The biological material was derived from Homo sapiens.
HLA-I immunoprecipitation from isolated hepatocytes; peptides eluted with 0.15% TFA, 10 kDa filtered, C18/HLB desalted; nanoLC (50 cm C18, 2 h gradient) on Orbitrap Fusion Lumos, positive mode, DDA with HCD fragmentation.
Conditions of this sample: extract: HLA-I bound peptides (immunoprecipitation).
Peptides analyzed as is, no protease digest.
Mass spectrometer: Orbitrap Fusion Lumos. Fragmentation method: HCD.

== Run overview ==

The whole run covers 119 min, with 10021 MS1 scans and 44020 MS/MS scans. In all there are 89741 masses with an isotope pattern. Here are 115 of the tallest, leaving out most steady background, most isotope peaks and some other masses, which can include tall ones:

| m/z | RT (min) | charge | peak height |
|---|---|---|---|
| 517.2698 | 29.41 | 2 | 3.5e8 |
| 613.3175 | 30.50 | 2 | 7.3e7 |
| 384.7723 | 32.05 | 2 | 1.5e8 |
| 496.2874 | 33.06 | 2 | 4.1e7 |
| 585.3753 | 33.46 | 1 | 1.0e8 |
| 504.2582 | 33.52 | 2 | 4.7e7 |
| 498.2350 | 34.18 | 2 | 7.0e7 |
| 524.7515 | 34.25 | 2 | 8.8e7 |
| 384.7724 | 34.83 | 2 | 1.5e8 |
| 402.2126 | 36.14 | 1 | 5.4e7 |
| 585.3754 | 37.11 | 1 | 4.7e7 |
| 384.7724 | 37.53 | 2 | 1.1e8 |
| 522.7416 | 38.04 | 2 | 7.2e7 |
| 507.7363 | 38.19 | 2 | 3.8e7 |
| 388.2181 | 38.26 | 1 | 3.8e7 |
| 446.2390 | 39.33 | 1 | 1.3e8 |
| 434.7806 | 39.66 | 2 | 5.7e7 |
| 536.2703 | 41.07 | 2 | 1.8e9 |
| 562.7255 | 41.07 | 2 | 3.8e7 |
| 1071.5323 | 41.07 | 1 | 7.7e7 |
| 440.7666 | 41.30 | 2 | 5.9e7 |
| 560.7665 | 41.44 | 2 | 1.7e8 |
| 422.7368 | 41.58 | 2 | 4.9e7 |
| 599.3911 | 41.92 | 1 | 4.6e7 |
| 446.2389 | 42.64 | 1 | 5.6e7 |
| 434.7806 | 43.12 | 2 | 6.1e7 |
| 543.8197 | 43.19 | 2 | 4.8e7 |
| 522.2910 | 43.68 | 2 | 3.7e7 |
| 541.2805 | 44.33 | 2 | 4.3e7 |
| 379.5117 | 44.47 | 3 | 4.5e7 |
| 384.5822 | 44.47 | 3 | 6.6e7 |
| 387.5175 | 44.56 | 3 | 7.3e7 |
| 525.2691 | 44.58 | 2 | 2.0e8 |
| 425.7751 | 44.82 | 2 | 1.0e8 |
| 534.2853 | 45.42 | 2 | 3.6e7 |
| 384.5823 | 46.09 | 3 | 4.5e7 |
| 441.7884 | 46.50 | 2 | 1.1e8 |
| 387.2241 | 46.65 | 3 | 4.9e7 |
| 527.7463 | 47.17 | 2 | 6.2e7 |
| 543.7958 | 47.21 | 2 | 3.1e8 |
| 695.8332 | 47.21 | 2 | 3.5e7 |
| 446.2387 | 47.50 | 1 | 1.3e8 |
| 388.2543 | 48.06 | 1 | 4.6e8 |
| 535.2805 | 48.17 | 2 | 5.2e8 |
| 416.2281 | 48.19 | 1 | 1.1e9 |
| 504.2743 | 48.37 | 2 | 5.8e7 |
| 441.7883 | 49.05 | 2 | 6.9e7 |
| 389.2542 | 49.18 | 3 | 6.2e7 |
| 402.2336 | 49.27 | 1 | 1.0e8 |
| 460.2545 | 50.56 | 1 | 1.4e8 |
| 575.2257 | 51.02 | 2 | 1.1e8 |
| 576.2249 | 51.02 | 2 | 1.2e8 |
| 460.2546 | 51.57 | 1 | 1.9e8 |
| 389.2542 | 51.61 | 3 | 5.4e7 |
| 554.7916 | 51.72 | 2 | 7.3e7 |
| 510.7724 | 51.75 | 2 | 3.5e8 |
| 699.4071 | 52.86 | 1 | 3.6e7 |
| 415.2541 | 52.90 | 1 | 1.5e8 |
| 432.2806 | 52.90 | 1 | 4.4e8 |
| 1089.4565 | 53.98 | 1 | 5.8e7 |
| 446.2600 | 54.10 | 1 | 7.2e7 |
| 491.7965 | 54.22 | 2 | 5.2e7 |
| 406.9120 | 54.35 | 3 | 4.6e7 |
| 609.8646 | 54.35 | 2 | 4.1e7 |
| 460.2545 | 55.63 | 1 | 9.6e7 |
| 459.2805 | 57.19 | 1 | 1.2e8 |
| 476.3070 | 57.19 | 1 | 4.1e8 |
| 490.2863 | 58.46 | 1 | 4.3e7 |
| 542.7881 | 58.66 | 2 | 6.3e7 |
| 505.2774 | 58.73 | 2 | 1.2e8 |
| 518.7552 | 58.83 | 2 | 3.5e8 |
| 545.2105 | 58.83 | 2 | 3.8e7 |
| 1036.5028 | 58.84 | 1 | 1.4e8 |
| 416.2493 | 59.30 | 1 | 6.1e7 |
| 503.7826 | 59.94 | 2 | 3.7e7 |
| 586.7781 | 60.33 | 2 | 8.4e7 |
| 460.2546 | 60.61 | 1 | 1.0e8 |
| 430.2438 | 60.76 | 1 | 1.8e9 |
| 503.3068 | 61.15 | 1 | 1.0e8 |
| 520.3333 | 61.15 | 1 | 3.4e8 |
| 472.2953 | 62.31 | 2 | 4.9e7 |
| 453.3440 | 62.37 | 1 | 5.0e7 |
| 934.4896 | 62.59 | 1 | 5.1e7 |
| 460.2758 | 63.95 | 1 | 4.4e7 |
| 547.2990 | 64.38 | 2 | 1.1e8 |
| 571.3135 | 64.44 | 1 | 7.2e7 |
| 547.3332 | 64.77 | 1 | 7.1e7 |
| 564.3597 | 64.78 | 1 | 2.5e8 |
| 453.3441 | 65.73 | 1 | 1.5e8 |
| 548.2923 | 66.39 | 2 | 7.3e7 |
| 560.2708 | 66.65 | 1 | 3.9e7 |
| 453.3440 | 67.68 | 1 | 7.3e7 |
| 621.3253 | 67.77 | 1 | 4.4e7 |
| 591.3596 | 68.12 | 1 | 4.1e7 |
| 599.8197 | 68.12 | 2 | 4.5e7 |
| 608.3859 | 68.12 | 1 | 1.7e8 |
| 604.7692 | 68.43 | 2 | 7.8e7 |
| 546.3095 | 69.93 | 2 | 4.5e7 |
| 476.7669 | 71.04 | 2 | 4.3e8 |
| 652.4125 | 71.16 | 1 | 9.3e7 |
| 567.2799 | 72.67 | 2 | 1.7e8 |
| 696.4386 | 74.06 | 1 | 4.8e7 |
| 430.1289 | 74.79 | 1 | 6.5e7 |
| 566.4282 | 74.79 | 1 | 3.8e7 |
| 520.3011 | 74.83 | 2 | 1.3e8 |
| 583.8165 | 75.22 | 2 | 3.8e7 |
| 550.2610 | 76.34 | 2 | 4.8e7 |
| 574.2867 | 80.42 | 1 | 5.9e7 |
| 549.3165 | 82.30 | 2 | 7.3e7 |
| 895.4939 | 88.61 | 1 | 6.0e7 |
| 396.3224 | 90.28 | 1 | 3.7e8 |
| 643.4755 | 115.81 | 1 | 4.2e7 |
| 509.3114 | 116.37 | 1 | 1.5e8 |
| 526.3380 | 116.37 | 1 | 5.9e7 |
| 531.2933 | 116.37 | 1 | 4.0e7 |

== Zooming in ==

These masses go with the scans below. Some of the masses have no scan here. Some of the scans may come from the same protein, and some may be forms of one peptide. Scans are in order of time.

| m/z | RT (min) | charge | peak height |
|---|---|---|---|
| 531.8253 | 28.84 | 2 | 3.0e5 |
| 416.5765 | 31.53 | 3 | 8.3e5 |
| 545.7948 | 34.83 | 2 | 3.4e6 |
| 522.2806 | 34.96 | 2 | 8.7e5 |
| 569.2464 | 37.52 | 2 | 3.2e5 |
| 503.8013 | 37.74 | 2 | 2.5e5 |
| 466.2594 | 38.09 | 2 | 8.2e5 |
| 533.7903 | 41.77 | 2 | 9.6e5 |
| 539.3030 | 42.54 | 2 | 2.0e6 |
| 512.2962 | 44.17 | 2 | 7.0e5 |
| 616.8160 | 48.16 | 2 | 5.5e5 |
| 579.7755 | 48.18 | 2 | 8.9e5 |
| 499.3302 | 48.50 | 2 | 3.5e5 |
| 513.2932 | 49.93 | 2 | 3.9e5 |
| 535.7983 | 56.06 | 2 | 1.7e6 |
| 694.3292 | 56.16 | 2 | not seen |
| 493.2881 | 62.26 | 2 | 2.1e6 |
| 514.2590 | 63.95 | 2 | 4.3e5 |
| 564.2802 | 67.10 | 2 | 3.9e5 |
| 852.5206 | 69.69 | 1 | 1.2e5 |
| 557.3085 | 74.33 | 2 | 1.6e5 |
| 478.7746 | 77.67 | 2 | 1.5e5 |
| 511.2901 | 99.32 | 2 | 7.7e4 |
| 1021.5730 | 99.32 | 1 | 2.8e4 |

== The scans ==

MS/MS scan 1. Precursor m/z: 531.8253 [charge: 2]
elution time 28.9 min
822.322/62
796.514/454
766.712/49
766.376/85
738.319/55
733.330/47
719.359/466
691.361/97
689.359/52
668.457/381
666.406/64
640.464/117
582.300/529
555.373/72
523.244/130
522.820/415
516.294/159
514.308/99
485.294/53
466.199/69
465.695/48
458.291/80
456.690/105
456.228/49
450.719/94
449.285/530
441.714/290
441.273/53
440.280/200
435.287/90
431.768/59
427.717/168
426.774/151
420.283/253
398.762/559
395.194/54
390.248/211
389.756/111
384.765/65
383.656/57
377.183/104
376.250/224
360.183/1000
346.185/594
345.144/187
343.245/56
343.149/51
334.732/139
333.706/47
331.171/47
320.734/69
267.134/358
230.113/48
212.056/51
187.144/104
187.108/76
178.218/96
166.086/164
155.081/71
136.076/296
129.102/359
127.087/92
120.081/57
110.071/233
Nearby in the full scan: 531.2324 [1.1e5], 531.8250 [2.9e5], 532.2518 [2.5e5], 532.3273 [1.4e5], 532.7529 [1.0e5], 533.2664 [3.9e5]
Annotated peaks: [(166.09, "y1"), (267.13, "y2"), (395.19, "y3"), (555.37, "b5"), (668.46, "b6"), (334.73, "b6(2+)"), (796.51, "b7"), (398.76, "b7(2+)"), (449.29, "b8(2+)"), (377.18, "y3-18"), (389.76, "b7-18(2+)"), (390.25, "b7-17(2+)"), (440.28, "b8-18(2+)"), (640.46, "a6"), (522.82, "prec-18(2+)"), (120.08, "immonium F")]
Proposed peptide: RKKAAIQTF - 0.95
Source protein: U5 small nuclear ribonucleoprotein 40 kDa protein (SNRNP40, Q96DI7)

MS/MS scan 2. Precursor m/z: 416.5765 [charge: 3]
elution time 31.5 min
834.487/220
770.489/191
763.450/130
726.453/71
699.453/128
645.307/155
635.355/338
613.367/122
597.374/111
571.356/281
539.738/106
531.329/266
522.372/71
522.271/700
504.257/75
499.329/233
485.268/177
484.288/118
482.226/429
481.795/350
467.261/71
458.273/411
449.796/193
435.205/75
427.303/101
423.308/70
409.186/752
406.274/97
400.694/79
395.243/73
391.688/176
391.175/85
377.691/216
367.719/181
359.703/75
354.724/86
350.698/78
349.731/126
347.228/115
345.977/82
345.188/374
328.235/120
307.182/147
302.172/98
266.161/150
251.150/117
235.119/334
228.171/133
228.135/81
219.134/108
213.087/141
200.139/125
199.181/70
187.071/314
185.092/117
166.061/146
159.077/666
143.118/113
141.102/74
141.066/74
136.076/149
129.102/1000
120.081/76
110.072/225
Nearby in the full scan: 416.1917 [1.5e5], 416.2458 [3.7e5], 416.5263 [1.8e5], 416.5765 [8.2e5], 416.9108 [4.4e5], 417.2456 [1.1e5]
Annotated peaks: [(409.19, "y3"), (522.27, "y4"), (635.36, "y5"), (763.45, "y6"), (834.49, "y7"), (481.80, "y8(2+)"), (531.33, "y9(2+)"), (187.07, "b2"), (485.27, "b5"), (613.37, "b6"), (726.45, "b7"), (345.19, "y3-64"), (391.18, "y3-18"), (458.27, "y4-64"), (504.26, "y4-18"), (571.36, "y5-64"), (699.45, "y6-64"), (770.49, "y7-64"), (449.80, "y8-64(2+)"), (499.33, "y9-64(2+)"), (467.26, "b5-18"), (354.72, "b7-18(2+)"), (159.08, "a2"), (395.24, "prec-64(3+)"), (328.24, "KAK internal"), (427.30, "VKAK internal")]
Proposed peptide: DAVKAKLISRM[+15.9949] - 0.99
Source protein: FK506-binding protein 15 (FKBP15, Q5T1M5)

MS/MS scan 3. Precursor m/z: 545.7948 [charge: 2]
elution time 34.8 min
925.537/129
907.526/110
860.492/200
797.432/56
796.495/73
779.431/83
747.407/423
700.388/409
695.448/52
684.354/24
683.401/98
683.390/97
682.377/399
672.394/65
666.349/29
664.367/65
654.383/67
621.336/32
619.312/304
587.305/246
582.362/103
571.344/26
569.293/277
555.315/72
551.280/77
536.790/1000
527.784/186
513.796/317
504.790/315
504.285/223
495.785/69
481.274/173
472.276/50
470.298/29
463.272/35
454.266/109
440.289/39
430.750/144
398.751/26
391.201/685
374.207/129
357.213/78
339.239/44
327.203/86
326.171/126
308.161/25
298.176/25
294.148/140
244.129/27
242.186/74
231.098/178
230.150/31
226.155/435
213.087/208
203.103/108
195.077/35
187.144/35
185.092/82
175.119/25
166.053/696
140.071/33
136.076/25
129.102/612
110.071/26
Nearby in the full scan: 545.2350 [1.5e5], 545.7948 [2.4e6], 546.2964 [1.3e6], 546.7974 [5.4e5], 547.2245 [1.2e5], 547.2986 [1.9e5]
Annotated peaks: [(166.05, "y1"), (294.15, "y2"), (391.20, "y3"), (504.29, "y4"), (619.31, "y5"), (747.41, "y6"), (374.21, "y6(2+)"), (860.49, "y7"), (430.75, "y7(2+)"), (481.27, "y8(2+)"), (231.10, "b2"), (472.28, "b4"), (587.31, "b5"), (700.39, "b6"), (925.54, "b8"), (463.27, "b8(2+)"), (230.15, "y2-64"), (327.20, "y3-64"), (440.29, "y4-64"), (555.32, "y5-64"), (796.50, "y7-64"), (398.75, "y7-64(2+)"), (213.09, "b2-18"), (326.17, "b3-18"), (454.27, "b4-18"), (569.29, "b5-18"), (682.38, "b6-18"), (779.43, "b7-18"), (907.53, "b8-18"), (203.10, "a2"), (672.39, "a6"), (513.80, "prec-64(2+)"), (536.79, "prec-18(2+)"), (226.16, "PK internal"), (242.19, "IK internal"), (244.13, "KD internal"), (339.24, "LPK internal"), (357.21, "IKD internal"), (470.30, "IKDL internal")]
Proposed peptide: ETIKDLPKM[+15.9949] - 0.99
Source protein: TBC1 domain family member 9B (TBC1D9B, Q66K14)

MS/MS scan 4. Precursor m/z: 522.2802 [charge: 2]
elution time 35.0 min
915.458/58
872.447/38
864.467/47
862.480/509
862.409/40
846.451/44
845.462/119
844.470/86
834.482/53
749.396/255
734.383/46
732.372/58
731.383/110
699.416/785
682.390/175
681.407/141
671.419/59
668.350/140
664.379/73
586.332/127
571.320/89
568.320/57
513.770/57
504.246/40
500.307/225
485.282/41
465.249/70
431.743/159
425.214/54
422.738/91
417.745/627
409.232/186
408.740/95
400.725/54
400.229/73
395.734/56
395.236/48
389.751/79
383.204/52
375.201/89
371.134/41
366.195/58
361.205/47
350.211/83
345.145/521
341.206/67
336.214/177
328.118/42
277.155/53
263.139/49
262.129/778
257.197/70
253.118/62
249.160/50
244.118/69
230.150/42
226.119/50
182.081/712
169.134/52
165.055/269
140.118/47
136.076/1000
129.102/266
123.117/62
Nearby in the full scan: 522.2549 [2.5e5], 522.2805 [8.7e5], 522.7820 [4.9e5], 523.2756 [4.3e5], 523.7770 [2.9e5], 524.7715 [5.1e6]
Annotated peaks: [(182.08, "y1"), (345.15, "y2"), (915.46, "y8"), (257.20, "b2"), (485.28, "b5"), (586.33, "b6"), (699.42, "b7"), (350.21, "b7(2+)"), (862.48, "b8"), (431.74, "b8(2+)"), (568.32, "b6-18"), (681.41, "b7-18"), (682.39, "b7-17"), (341.21, "b7-18(2+)"), (844.47, "b8-18"), (422.74, "b8-18(2+)"), (671.42, "a7"), (834.48, "a8"), (513.77, "prec-17(2+)"), (249.16, "LY-28 internal"), (277.16, "LY internal"), (136.08, "immonium Y")]
Proposed peptide: KKNGGTLYY - 0.99
Source protein: Receptor-interacting serine/threonine-protein kinase 1 (RIPK1, Q13546)

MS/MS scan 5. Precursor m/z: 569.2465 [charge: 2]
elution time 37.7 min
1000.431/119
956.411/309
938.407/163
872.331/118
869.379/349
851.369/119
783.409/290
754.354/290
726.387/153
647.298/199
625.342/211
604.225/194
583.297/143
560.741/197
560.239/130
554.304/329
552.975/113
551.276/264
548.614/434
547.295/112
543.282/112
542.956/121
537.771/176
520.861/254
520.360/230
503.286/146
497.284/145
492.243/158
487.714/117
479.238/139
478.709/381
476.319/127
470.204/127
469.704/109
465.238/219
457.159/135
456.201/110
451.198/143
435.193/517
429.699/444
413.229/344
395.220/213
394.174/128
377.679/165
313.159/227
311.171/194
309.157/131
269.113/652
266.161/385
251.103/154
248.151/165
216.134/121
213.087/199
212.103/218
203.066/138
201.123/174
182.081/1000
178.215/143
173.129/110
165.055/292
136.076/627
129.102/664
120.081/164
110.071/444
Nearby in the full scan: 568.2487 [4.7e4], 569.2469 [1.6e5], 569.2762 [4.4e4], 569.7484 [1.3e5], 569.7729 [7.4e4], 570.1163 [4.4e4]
Annotated peaks: [(182.08, "y1"), (269.11, "y2"), (872.33, "y7"), (1000.43, "y8"), (266.16, "b2"), (413.23, "b3"), (313.16, "b5(2+)"), (754.35, "b6"), (377.68, "b6(2+)"), (869.38, "b7"), (435.19, "b7(2+)"), (956.41, "b8"), (478.71, "b8(2+)"), (251.10, "y2-18"), (248.15, "b2-18"), (395.22, "b3-18"), (851.37, "b7-18"), (938.41, "b8-18"), (469.70, "b8-18(2+)"), (560.24, "prec-18(2+)"), (203.07, "DS internal"), (213.09, "PD internal"), (457.16, "PDED internal"), (110.07, "immonium H"), (120.08, "immonium F"), (136.08, "immonium Y"), (470.20, "b8-18(2+)+i")]
Proposed peptide: HKFPDEDSY - 0.99
Source protein: Phosphofurin acidic cluster sorting protein 1 (PACS1, Q6VY07)

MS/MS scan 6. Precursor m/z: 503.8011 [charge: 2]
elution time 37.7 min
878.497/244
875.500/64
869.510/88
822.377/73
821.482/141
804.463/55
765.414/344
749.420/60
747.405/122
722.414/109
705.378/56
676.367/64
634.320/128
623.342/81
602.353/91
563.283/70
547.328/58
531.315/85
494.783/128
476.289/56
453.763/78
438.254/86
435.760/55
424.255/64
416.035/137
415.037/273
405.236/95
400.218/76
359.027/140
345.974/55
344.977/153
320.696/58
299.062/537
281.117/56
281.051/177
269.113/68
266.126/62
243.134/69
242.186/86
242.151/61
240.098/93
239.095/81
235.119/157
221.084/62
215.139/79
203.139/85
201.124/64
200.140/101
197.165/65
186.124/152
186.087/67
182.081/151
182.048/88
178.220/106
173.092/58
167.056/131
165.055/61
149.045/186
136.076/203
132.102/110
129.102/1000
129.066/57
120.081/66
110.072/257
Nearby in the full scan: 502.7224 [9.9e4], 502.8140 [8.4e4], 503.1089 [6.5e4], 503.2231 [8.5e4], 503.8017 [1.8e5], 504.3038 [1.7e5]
Annotated peaks: [(132.10, "y1"), (203.14, "y2"), (531.32, "y5"), (602.35, "y6"), (765.41, "y7"), (878.50, "y8"), (242.19, "b2"), (476.29, "b4"), (804.46, "b7"), (875.50, "b8"), (438.25, "b8(2+)"), (747.41, "y7-18"), (400.22, "AKAE internal"), (136.08, "immonium Y")]
Proposed peptide: KLYAKAEAL - 0.99
Source protein: BRO1 domain-containing protein BROX (BROX, Q5VW32)

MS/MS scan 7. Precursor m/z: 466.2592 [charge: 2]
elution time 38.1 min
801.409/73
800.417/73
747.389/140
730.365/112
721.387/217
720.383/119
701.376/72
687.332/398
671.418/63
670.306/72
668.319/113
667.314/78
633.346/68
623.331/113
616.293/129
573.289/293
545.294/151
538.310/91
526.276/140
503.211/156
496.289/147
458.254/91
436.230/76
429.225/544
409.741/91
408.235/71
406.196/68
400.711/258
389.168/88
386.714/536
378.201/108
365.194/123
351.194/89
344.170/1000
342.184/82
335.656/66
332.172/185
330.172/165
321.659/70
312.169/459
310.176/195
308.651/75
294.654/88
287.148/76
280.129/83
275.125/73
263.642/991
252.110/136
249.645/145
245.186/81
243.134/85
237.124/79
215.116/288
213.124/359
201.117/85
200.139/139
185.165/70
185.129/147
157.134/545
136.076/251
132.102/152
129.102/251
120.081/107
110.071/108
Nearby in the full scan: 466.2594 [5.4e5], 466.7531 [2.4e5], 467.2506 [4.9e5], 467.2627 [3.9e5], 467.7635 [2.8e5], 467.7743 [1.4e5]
Annotated peaks: [(132.10, "y1"), (245.19, "y2"), (496.29, "y4"), (633.35, "y5"), (747.39, "y6"), (185.13, "b2"), (436.23, "b4"), (573.29, "b5"), (287.15, "b5(2+)"), (687.33, "b6"), (344.17, "b6(2+)"), (800.42, "b7"), (400.71, "b7(2+)"), (730.37, "y6-17"), (670.31, "b6-17"), (335.66, "b6-17(2+)"), (157.13, "a2"), (408.24, "a4"), (545.29, "a5"), (365.19, "LNH internal"), (389.17, "NHH internal"), (503.21, "NHHN internal"), (110.07, "immonium H")]
Proposed peptide: ALNHHNLL - 0.95
Source protein: HLA class II histocompatibility antigen, DQ beta 1 chain (HLA-DQB1, P01920) (or a close relative)

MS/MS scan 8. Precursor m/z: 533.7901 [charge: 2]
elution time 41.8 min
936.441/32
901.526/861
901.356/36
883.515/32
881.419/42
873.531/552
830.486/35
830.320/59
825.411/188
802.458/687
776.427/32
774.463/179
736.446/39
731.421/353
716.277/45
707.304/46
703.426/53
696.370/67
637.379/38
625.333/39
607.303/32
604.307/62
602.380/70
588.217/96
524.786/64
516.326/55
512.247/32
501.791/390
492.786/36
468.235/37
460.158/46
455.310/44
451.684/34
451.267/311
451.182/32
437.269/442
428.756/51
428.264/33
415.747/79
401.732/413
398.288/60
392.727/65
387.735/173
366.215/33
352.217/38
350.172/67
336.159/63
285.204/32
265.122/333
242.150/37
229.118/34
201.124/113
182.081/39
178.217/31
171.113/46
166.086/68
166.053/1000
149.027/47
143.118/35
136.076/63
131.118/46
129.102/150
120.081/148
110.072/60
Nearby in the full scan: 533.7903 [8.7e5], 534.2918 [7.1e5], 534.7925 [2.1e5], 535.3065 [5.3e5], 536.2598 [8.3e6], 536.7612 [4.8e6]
Annotated peaks: [(166.05, "y1"), (265.12, "y2"), (336.16, "y3"), (285.20, "b2"), (398.29, "b3"), (455.31, "b4"), (602.38, "b5"), (731.42, "b6"), (366.22, "b6(2+)"), (802.46, "b7"), (401.73, "b7(2+)"), (901.53, "b8"), (451.27, "b8(2+)"), (201.12, "y2-64"), (392.73, "b7-18(2+)"), (883.52, "b8-18"), (703.43, "a6"), (774.46, "a7"), (873.53, "a8"), (501.79, "prec-64(2+)"), (524.79, "prec-18(2+)"), (143.12, "IG-28 internal"), (171.11, "IG internal"), (120.08, "immonium F")]
Proposed peptide: RKIGFEAVM[+15.9949] - 0.99
Source protein: Protein transport protein Sec24A (SEC24A, O95486) (or a close relative)
Likely co-fragmented peptide: IQEALSRSY (2+), giving y1 182.08, b2 242.15, y4 512.25, y5 625.33, y6 696.37, y7 825.41

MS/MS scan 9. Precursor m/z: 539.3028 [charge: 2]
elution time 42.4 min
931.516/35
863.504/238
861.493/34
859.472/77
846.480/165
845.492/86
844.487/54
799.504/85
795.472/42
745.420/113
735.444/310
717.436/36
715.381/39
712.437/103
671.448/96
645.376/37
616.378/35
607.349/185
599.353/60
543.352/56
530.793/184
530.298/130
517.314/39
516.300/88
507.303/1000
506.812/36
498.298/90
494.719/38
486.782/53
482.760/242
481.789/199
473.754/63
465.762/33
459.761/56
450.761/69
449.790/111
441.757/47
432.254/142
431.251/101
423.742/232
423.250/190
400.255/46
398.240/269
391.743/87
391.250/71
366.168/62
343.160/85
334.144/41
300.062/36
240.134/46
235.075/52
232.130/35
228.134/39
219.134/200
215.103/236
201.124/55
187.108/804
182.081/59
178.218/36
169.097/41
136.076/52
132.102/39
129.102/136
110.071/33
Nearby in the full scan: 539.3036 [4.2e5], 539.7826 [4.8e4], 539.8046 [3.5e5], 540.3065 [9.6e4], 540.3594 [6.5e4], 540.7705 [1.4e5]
Annotated peaks: [(132.10, "y1"), (219.13, "y2"), (366.17, "y3"), (607.35, "y5"), (735.44, "y6"), (863.50, "y7"), (432.25, "y7(2+)"), (481.79, "y8(2+)"), (215.10, "b2"), (343.16, "b3"), (599.35, "b5"), (712.44, "b6"), (859.47, "b7"), (473.75, "b8(2+)"), (201.12, "y2-18"), (543.35, "y5-64"), (671.45, "y6-64"), (717.44, "y6-18"), (799.50, "y7-64"), (845.49, "y7-18"), (846.48, "y7-17"), (400.26, "y7-64(2+)"), (423.25, "y7-18(2+)"), (423.74, "y7-17(2+)"), (449.79, "y8-64(2+)"), (795.47, "b7-64"), (187.11, "a2"), (507.30, "prec-64(2+)"), (530.30, "prec-18(2+)"), (530.79, "prec-17(2+)"), (228.13, "VQ internal"), (235.08, "M[+15.9949]S internal"), (517.31, "KKLM[+15.9949] internal")]
Proposed peptide: DVQKKLM[+15.9949]SL - 0.99
Source protein: Thyroid receptor-interacting protein 11 (TRIP11, Q15643)

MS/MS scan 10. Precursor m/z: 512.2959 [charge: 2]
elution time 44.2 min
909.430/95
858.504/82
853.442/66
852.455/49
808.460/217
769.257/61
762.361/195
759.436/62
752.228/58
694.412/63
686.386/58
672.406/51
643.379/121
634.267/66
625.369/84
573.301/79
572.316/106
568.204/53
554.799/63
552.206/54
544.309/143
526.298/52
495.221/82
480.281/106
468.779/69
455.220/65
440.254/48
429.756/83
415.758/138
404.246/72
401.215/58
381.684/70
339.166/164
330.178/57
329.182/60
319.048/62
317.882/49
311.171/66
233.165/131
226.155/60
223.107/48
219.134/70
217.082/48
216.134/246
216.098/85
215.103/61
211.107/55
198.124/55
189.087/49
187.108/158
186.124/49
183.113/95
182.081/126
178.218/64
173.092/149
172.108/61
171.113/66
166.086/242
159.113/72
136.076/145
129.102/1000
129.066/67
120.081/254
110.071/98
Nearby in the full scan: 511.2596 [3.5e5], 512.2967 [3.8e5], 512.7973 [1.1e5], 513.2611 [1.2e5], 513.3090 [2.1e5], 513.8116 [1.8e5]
Annotated peaks: [(166.09, "y1"), (480.28, "y4"), (694.41, "y6"), (808.46, "y7"), (468.78, "y8(2+)"), (216.13, "b2"), (330.18, "b3"), (544.31, "b5"), (672.41, "b6"), (759.44, "b7"), (858.50, "b8"), (429.76, "b8(2+)"), (198.12, "b2-18"), (526.30, "b5-18"), (311.17, "NTL-18 internal"), (329.18, "NTL internal"), (120.08, "immonium F")]
Proposed peptide: SKNTLKSVF - 0.99
Source protein: Phosphofurin acidic cluster sorting protein 1 (PACS1, Q6VY07)

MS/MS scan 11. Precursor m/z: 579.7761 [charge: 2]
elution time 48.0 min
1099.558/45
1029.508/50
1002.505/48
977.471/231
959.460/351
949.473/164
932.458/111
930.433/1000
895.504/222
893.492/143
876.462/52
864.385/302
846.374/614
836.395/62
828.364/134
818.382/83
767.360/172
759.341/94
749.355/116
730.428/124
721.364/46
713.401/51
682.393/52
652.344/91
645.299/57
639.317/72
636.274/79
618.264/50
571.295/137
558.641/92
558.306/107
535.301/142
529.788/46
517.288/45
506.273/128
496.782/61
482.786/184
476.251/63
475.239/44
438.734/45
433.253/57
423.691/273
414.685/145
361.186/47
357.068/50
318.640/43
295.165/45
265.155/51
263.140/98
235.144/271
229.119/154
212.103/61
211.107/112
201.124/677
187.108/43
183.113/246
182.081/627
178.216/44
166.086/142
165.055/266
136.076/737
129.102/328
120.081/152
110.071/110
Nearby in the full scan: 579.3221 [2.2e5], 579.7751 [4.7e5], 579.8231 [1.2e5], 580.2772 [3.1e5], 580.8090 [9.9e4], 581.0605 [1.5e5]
Annotated peaks: [(182.08, "y1"), (295.17, "y2"), (652.34, "y5"), (930.43, "y7"), (1029.51, "y8"), (229.12, "b2"), (864.39, "b7"), (977.47, "b8"), (749.36, "y6-18"), (211.11, "b2-18"), (645.30, "b5-18"), (759.34, "b6-18"), (846.37, "b7-18"), (423.69, "b7-18(2+)"), (959.46, "b8-18"), (201.12, "a2"), (836.40, "a7"), (949.47, "a8"), (136.08, "immonium Y")]
Proposed peptide: EVYDRNSLY - 0.99
Source protein: Immunoglobulin superfamily member 2 (CD101, Q93033)
Likely co-fragmented peptide: VYKKYPNVF (2+), giving y1 166.09, b2 263.14, y2 265.16, y4 476.25, y5 639.32, b5 682.39, b7 893.49, y7 895.50

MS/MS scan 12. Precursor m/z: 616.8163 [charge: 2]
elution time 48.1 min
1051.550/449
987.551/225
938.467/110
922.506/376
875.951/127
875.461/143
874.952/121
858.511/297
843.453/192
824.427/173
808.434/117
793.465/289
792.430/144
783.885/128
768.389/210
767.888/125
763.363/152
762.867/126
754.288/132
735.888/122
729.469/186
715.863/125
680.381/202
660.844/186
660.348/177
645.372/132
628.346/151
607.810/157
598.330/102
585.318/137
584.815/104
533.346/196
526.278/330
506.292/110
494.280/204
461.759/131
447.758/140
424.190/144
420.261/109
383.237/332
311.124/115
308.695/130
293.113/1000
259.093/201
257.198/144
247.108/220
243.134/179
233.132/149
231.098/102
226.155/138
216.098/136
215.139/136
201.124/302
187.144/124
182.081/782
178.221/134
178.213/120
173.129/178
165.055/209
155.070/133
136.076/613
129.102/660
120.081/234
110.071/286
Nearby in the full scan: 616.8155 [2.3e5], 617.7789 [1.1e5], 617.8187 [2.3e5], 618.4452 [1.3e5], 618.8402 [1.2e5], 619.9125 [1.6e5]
Annotated peaks: [(182.08, "y1"), (311.12, "y2"), (257.20, "b2"), (420.26, "b3"), (533.35, "b4"), (680.38, "b5"), (793.47, "b6"), (922.51, "b7"), (461.76, "b7(2+)"), (1051.55, "b8"), (526.28, "b8(2+)"), (293.11, "y2-18"), (729.47, "b6-64"), (858.51, "b7-64"), (987.55, "b8-64"), (584.82, "prec-64(2+)"), (607.81, "prec-18(2+)"), (424.19, "YLM[+15.9949] internal"), (136.08, "immonium Y"), (585.32, "prec-64(2+)+i")]
Proposed peptide: KKYLM[+15.9949]IEEY - 0.99
Source protein: BAG family molecular chaperone regulator 3 (BAG3, O95817)

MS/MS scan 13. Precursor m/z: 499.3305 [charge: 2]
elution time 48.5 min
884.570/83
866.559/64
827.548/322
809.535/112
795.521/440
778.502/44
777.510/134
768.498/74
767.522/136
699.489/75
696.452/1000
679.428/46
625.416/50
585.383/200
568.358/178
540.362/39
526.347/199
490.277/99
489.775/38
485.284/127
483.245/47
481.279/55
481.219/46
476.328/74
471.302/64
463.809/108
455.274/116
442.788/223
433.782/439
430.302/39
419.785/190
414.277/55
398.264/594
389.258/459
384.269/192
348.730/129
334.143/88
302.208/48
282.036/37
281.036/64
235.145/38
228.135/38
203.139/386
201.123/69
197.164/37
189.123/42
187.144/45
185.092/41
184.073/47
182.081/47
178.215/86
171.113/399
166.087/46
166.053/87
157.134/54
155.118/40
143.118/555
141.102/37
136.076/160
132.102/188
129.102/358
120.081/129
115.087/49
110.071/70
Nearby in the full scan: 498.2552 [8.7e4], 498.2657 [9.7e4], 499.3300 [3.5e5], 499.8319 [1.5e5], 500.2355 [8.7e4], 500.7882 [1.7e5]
Annotated peaks: [(132.10, "y1"), (203.14, "y2"), (302.21, "y3"), (430.30, "y4"), (699.49, "y6"), (827.55, "y7"), (414.28, "y7(2+)"), (463.81, "y8(2+)"), (171.11, "b2"), (455.27, "b4"), (568.36, "b5"), (696.45, "b6"), (348.73, "b6(2+)"), (795.52, "b7"), (398.26, "b7(2+)"), (866.56, "b8"), (433.78, "b8(2+)"), (679.43, "b6-17"), (777.51, "b7-18"), (389.26, "b7-18(2+)"), (143.12, "a2"), (540.36, "a5"), (767.52, "a7"), (228.14, "VQ internal"), (526.35, "QRLK internal")]
Proposed peptide: AVQRLKVAL - 0.99
Source protein: Dual E2 ubiquitin-conjugating enzyme/E3 ubiquitin-protein ligase BIRC6 (BIRC6, Q9NR09)

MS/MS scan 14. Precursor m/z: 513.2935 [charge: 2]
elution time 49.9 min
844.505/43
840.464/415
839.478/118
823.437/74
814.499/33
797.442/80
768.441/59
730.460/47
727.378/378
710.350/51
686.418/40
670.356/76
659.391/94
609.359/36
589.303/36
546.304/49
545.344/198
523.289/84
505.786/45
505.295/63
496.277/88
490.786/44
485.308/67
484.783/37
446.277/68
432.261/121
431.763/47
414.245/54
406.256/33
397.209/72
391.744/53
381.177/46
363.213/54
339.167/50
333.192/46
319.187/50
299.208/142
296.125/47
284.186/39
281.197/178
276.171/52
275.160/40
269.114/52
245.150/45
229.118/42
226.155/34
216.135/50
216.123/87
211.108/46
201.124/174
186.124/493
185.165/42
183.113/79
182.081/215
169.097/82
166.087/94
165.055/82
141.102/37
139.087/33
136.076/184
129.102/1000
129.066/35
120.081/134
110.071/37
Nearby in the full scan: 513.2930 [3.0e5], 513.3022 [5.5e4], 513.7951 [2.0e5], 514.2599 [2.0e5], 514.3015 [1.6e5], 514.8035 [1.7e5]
Annotated peaks: [(182.08, "y1"), (296.13, "y2"), (523.29, "y4"), (670.36, "y5"), (727.38, "y6"), (840.46, "y7"), (484.78, "y8(2+)"), (186.12, "b2"), (299.21, "b3"), (730.46, "b7"), (844.51, "b8"), (710.35, "y6-17"), (823.44, "y7-17"), (169.10, "b2-17"), (281.20, "b3-18"), (414.25, "b8-17(2+)"), (276.17, "FK internal"), (333.19, "GFK internal"), (432.26, "GFKV internal"), (446.28, "KLGF internal"), (120.08, "immonium F"), (136.08, "immonium Y")]
Proposed peptide: GKLGFKVNY - 0.99
Source protein: Dual E2 ubiquitin-conjugating enzyme/E3 ubiquitin-protein ligase BIRC6 (BIRC6, Q9NR09)
Likely co-fragmented peptide: EVSTLVSKY (2+), giving b2 229.12, y3 397.21, y4 496.28, y5 609.36, y7 797.44

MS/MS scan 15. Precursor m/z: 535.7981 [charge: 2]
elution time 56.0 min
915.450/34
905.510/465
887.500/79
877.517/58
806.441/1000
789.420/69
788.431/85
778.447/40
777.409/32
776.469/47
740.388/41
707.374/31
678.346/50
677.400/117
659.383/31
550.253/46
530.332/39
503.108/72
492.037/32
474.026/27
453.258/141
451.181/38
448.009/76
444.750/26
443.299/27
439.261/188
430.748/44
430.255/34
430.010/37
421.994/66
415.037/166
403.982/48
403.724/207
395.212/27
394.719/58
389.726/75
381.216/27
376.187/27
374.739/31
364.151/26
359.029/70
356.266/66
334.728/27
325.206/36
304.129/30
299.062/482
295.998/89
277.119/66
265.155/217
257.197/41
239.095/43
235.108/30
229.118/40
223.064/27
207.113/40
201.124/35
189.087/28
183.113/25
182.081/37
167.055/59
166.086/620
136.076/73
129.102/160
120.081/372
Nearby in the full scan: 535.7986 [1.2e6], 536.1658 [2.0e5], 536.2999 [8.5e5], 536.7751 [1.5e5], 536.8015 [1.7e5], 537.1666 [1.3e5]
Annotated peaks: [(166.09, "y1"), (265.16, "y2"), (257.20, "b2"), (356.27, "b3"), (443.30, "b4"), (530.33, "b5"), (677.40, "b6"), (806.44, "b7"), (403.72, "b7(2+)"), (905.51, "b8"), (453.26, "b8(2+)"), (376.19, "y3-18"), (659.38, "b6-18"), (788.43, "b7-18"), (789.42, "b7-17"), (394.72, "b7-18(2+)"), (395.21, "b7-17(2+)"), (887.50, "b8-18"), (444.75, "b8-17(2+)"), (778.45, "a7"), (877.52, "a8"), (201.12, "EV-28 internal"), (207.11, "SF-28 internal"), (229.12, "EV internal"), (235.11, "SF internal"), (277.12, "FE internal"), (364.15, "SFE internal"), (451.18, "SSFE internal"), (120.08, "immonium F")]
Proposed peptide: KKVSSFEVF - 0.99
Source protein: Doublecortin domain-containing protein 2 (DCDC2, Q9UHG0)

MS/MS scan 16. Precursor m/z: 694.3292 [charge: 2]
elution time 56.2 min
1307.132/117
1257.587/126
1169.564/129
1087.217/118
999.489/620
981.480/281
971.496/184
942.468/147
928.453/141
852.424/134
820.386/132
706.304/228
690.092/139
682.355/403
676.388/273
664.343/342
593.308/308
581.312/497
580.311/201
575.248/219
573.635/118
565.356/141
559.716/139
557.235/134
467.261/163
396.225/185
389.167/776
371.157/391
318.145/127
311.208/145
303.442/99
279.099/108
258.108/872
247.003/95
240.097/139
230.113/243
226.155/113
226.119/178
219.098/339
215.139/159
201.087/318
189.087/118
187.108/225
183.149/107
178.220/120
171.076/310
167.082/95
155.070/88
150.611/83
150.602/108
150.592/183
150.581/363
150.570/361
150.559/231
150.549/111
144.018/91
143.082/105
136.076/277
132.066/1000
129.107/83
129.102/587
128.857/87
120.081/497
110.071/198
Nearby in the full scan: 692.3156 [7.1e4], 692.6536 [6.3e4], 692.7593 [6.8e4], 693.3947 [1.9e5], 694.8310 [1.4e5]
Annotated peaks: none
Proposed peptide: no peptide assigned

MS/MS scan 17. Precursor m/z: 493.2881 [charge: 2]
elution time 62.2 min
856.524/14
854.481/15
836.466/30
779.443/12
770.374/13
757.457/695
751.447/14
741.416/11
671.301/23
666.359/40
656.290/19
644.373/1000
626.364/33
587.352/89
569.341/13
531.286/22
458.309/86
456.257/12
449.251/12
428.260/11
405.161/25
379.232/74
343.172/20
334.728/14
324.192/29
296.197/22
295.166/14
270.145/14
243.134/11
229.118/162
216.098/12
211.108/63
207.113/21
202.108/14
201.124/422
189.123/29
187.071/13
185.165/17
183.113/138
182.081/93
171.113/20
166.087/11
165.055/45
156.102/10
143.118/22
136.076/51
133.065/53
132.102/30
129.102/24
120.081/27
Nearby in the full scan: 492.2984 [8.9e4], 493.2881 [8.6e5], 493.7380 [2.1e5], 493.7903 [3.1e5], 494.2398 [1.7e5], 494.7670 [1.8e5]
Annotated peaks: [(132.10, "y1"), (189.12, "y2"), (458.31, "y4"), (587.35, "y5"), (644.37, "y6"), (757.46, "y7"), (379.23, "y7(2+)"), (856.52, "y8"), (229.12, "b2"), (854.48, "b8"), (171.11, "y2-18"), (569.34, "y5-18"), (626.36, "y6-18"), (211.11, "b2-18"), (324.19, "b3-18"), (666.36, "b6-18"), (779.44, "b7-18"), (836.47, "b8-18"), (201.12, "a2"), (187.07, "GE internal"), (343.17, "GER internal"), (456.26, "IGER internal")]
Proposed peptide: EVIGERLGI - 0.99
Source protein: Glycerol-3-phosphate dehydrogenase [NAD(+)], cytoplasmic (GPD1, P21695)

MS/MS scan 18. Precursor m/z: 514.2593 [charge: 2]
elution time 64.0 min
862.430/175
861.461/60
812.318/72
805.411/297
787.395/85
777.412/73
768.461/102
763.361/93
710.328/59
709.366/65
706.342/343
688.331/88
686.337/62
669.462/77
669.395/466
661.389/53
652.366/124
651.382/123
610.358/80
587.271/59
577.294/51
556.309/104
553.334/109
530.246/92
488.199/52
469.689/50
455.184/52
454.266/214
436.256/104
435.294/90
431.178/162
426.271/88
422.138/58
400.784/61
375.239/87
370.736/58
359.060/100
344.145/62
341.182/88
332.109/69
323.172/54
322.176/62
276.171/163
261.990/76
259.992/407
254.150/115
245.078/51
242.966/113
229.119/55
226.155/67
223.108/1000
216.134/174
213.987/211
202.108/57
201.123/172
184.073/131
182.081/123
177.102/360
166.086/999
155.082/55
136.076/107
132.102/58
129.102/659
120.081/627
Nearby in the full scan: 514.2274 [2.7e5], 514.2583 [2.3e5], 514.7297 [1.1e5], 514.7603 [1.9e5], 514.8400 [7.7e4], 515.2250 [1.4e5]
Annotated peaks: [(166.09, "y1"), (223.11, "y2"), (322.18, "y3"), (276.17, "b2"), (375.24, "b3"), (577.29, "b5"), (706.34, "b6"), (805.41, "b7"), (862.43, "b8"), (688.33, "b6-18"), (787.40, "b7-18"), (777.41, "a7"), (332.11, "SDE internal"), (344.15, "DEV internal"), (431.18, "VSDE internal"), (120.08, "immonium F")]
Proposed peptide: FKVSDEVGF - 0.99
Source protein: Phosphofurin acidic cluster sorting protein 1 (PACS1, Q6VY07)

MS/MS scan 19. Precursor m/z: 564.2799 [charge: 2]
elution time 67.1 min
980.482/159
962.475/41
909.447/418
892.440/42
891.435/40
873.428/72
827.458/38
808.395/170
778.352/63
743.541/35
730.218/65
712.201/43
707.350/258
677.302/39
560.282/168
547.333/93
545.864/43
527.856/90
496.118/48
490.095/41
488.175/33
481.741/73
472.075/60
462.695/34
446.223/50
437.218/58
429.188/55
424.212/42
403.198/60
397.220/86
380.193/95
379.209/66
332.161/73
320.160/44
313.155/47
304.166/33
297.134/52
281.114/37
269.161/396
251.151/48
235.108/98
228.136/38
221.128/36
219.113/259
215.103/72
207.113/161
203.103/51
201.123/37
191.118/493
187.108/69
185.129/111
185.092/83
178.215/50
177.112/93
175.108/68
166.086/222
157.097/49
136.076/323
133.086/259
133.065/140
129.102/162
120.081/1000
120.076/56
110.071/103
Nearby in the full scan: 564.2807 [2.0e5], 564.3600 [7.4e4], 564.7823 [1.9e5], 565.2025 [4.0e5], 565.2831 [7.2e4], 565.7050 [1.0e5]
Annotated peaks: [(269.16, "y2"), (397.22, "y3"), (560.28, "y4"), (707.35, "y5"), (808.40, "y6"), (909.45, "y7"), (980.48, "y8"), (219.11, "b2"), (320.16, "b3"), (251.15, "y2-18"), (379.21, "y3-18"), (380.19, "y3-17"), (891.44, "y7-18"), (446.22, "y7-18(2+)"), (962.48, "y8-18"), (481.74, "y8-18(2+)"), (403.20, "b4-18"), (191.12, "a2"), (175.11, "TT-28 internal"), (185.09, "TT-18 internal"), (203.10, "TT internal"), (429.19, "YQH internal"), (110.07, "immonium H"), (120.08, "immonium F"), (136.08, "immonium Y"), (892.44, "y7-18+i")]
Proposed peptide: FATTFYQHL - 0.99
Source protein: Antithrombin-III (SERPINC1, P01008)

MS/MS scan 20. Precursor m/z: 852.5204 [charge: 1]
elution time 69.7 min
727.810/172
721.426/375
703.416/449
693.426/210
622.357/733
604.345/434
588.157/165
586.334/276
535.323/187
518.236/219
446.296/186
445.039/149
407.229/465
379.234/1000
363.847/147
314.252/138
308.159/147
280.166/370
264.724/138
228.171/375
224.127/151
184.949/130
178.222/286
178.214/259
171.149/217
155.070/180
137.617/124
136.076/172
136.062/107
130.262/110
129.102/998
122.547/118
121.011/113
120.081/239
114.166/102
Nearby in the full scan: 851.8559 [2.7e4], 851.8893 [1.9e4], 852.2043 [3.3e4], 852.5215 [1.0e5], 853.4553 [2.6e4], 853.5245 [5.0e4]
Annotated peaks: [(446.30, "y4"), (308.16, "b3"), (407.23, "b4"), (535.32, "b5"), (622.36, "b6"), (721.43, "b7"), (604.35, "b6-18"), (703.42, "b7-18"), (280.17, "a3"), (379.23, "a4"), (693.43, "a7")]
Proposed peptide: [-17.0265]-QPVVKSVL - 0.99
Source protein: Doublecortin domain-containing protein 2 (DCDC2, Q9UHG0)

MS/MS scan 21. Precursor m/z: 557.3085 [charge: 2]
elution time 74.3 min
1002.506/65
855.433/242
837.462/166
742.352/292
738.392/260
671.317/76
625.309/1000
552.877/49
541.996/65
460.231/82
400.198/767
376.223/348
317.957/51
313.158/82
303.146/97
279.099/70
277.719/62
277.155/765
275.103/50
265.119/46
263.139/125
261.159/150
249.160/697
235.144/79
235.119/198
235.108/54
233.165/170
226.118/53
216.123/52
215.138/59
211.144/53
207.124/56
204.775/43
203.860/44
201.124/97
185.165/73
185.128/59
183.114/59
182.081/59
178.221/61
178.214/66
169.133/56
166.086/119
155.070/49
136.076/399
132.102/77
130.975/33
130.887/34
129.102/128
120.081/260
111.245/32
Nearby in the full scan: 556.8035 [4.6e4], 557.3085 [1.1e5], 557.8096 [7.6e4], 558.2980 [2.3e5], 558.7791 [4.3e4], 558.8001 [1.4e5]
Annotated peaks: [(166.09, "y1"), (303.15, "y2"), (400.20, "y3"), (625.31, "y5"), (313.16, "y5(2+)"), (738.39, "y6"), (837.46, "y7"), (277.16, "b2"), (376.22, "b3"), (249.16, "a2"), (207.12, "PH-28 internal"), (211.14, "IP internal"), (226.12, "PQ internal"), (235.12, "PH internal"), (235.14, "YV-28 internal"), (263.14, "YV internal"), (460.23, "PQPH internal"), (120.08, "immonium F"), (136.08, "immonium Y")]
Proposed peptide: IYVIPQPHF - 0.99
Source protein: Outer kinetochore KNL1 complex subunit KNL1 (KNL1, Q8NG31)

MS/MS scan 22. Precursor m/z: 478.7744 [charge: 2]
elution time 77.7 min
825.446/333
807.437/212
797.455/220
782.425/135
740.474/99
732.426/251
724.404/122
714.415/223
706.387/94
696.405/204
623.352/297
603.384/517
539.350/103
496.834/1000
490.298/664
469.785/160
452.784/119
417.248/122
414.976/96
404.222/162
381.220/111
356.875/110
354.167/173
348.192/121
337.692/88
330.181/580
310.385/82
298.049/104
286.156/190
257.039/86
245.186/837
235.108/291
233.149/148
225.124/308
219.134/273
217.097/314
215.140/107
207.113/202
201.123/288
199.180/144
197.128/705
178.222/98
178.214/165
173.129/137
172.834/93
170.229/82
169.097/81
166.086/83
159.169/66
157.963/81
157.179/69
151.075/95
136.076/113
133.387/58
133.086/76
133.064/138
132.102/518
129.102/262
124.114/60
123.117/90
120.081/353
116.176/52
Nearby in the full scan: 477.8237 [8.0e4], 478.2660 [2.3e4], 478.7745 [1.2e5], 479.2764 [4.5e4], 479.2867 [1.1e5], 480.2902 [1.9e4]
Annotated peaks: [(132.10, "y1"), (233.15, "y2"), (490.30, "y4"), (603.38, "y5"), (732.43, "y6"), (225.12, "b2"), (354.17, "b3"), (623.35, "b5"), (724.40, "b6"), (825.45, "b7"), (215.14, "y2-18"), (714.42, "y6-18"), (207.11, "b2-18"), (706.39, "b6-18"), (807.44, "b7-18"), (404.22, "b7-18(2+)"), (197.13, "a2"), (696.41, "a6"), (797.46, "a7")]
Proposed peptide: [-17.0265]-QLELRTTL - 0.99
Source protein: HLA class II histocompatibility antigen, DQ beta 1 chain (HLA-DQB1, P01920)

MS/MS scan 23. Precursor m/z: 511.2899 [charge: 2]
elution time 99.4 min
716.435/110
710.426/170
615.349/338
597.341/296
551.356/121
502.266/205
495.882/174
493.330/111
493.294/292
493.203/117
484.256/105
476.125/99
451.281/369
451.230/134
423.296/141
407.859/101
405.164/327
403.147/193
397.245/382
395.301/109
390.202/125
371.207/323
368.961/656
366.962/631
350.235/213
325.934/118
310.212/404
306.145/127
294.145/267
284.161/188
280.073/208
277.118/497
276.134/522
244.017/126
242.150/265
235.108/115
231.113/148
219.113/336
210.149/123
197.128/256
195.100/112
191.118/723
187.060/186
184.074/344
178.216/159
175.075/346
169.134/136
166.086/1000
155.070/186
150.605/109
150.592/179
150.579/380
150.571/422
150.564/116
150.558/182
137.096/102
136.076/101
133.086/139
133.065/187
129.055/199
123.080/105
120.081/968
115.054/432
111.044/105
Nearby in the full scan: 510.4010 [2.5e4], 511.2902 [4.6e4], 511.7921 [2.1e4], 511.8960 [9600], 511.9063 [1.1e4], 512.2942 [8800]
Annotated peaks: [(166.09, "y1"), (294.15, "y2"), (716.44, "y6"), (219.11, "b2"), (306.15, "b3"), (502.27, "b5"), (615.35, "b6"), (276.13, "y2-18"), (277.12, "y2-17"), (390.20, "y3-17"), (484.26, "b5-18"), (597.34, "b6-18"), (710.43, "b7-18"), (191.12, "a2"), (284.16, "SPV internal"), (310.21, "PVL internal"), (397.25, "SPVL internal"), (423.30, "PVLL internal"), (551.36, "PVLLQ internal"), (120.08, "immonium F")]
Proposed peptide: AFSPVLLQF - 0.99
Source protein: Lysine-specific demethylase 6B (KDM6B, O15054)

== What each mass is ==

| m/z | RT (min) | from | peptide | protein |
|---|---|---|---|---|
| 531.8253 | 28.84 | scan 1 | RKKAAIQTF | SNRNP40 |
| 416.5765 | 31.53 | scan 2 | DAVKAKLISRM[+15.9949] | FKBP15 |
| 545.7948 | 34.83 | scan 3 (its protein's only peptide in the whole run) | ETIKDLPKM[+15.9949] | TBC1D9B (rests on one peptide) |
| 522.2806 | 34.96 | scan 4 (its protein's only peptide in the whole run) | KKNGGTLYY | RIPK1 (rests on one peptide) |
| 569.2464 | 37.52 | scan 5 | HKFPDEDSY | PACS1 |
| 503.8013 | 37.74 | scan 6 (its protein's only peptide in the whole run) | KLYAKAEAL | BROX (rests on one peptide) |
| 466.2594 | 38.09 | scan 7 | ALNHHNLL | HLA-DQB1 (or a close relative) |
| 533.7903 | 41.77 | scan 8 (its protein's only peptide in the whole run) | RKIGFEAVM[+15.9949] | SEC24A (or a close relative) (rests on one peptide) |
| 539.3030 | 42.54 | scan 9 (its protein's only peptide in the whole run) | DVQKKLM[+15.9949]SL | TRIP11 (rests on one peptide) |
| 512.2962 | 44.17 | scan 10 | SKNTLKSVF | PACS1 |
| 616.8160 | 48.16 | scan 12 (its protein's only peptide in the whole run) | KKYLM[+15.9949]IEEY | BAG3 (rests on one peptide) |
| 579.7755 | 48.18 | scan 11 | EVYDRNSLY | CD101 |
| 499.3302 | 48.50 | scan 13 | AVQRLKVAL | BIRC6 |
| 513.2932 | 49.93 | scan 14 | GKLGFKVNY | BIRC6 |
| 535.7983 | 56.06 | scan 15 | KKVSSFEVF | DCDC2 |
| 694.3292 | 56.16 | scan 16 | unlabelled | - |
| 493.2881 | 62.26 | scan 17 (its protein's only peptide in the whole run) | EVIGERLGI | GPD1 (rests on one peptide) |
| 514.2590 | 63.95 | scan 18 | FKVSDEVGF | PACS1 |
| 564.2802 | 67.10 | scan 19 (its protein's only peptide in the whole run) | FATTFYQHL | SERPINC1 (rests on one peptide) |
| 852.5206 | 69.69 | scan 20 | [-17.0265]-QPVVKSVL | DCDC2 |
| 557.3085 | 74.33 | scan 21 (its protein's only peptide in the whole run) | IYVIPQPHF | KNL1 (rests on one peptide) |
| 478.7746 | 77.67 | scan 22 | [-17.0265]-QLELRTTL | HLA-DQB1 |
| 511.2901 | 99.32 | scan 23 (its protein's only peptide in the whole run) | AFSPVLLQF | KDM6B (rests on one peptide) |
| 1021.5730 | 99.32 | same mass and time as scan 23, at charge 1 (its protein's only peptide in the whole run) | AFSPVLLQF | KDM6B (rests on one peptide) |

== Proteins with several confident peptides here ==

- Scans 5, 10 and 18: 3 peptides of Phosphofurin acidic cluster sorting protein 1 (PACS1, Q6VY07). These scans cover residues 341-349, 734-742 and 845-853 of its 963 residues.
- Scans 7 and 22: 2 peptides of HLA class II histocompatibility antigen, DQ beta 1 chain (HLA-DQB1, P01920). These scans cover residues 116-123 and 140-147 of its 261 residues. 1 of the peptides could also come from a close relative.
- Scans 13 and 14: 2 peptides of Dual E2 ubiquitin-conjugating enzyme/E3 ubiquitin-protein ligase BIRC6 (BIRC6, Q9NR09). These scans cover residues 1990-1998 and 4549-4557 of its 4857 residues.
- Scans 15 and 20: 2 peptides of Doublecortin domain-containing protein 2 (DCDC2, Q9UHG0). These scans cover residues 13-20 and 39-47 of its 476 residues.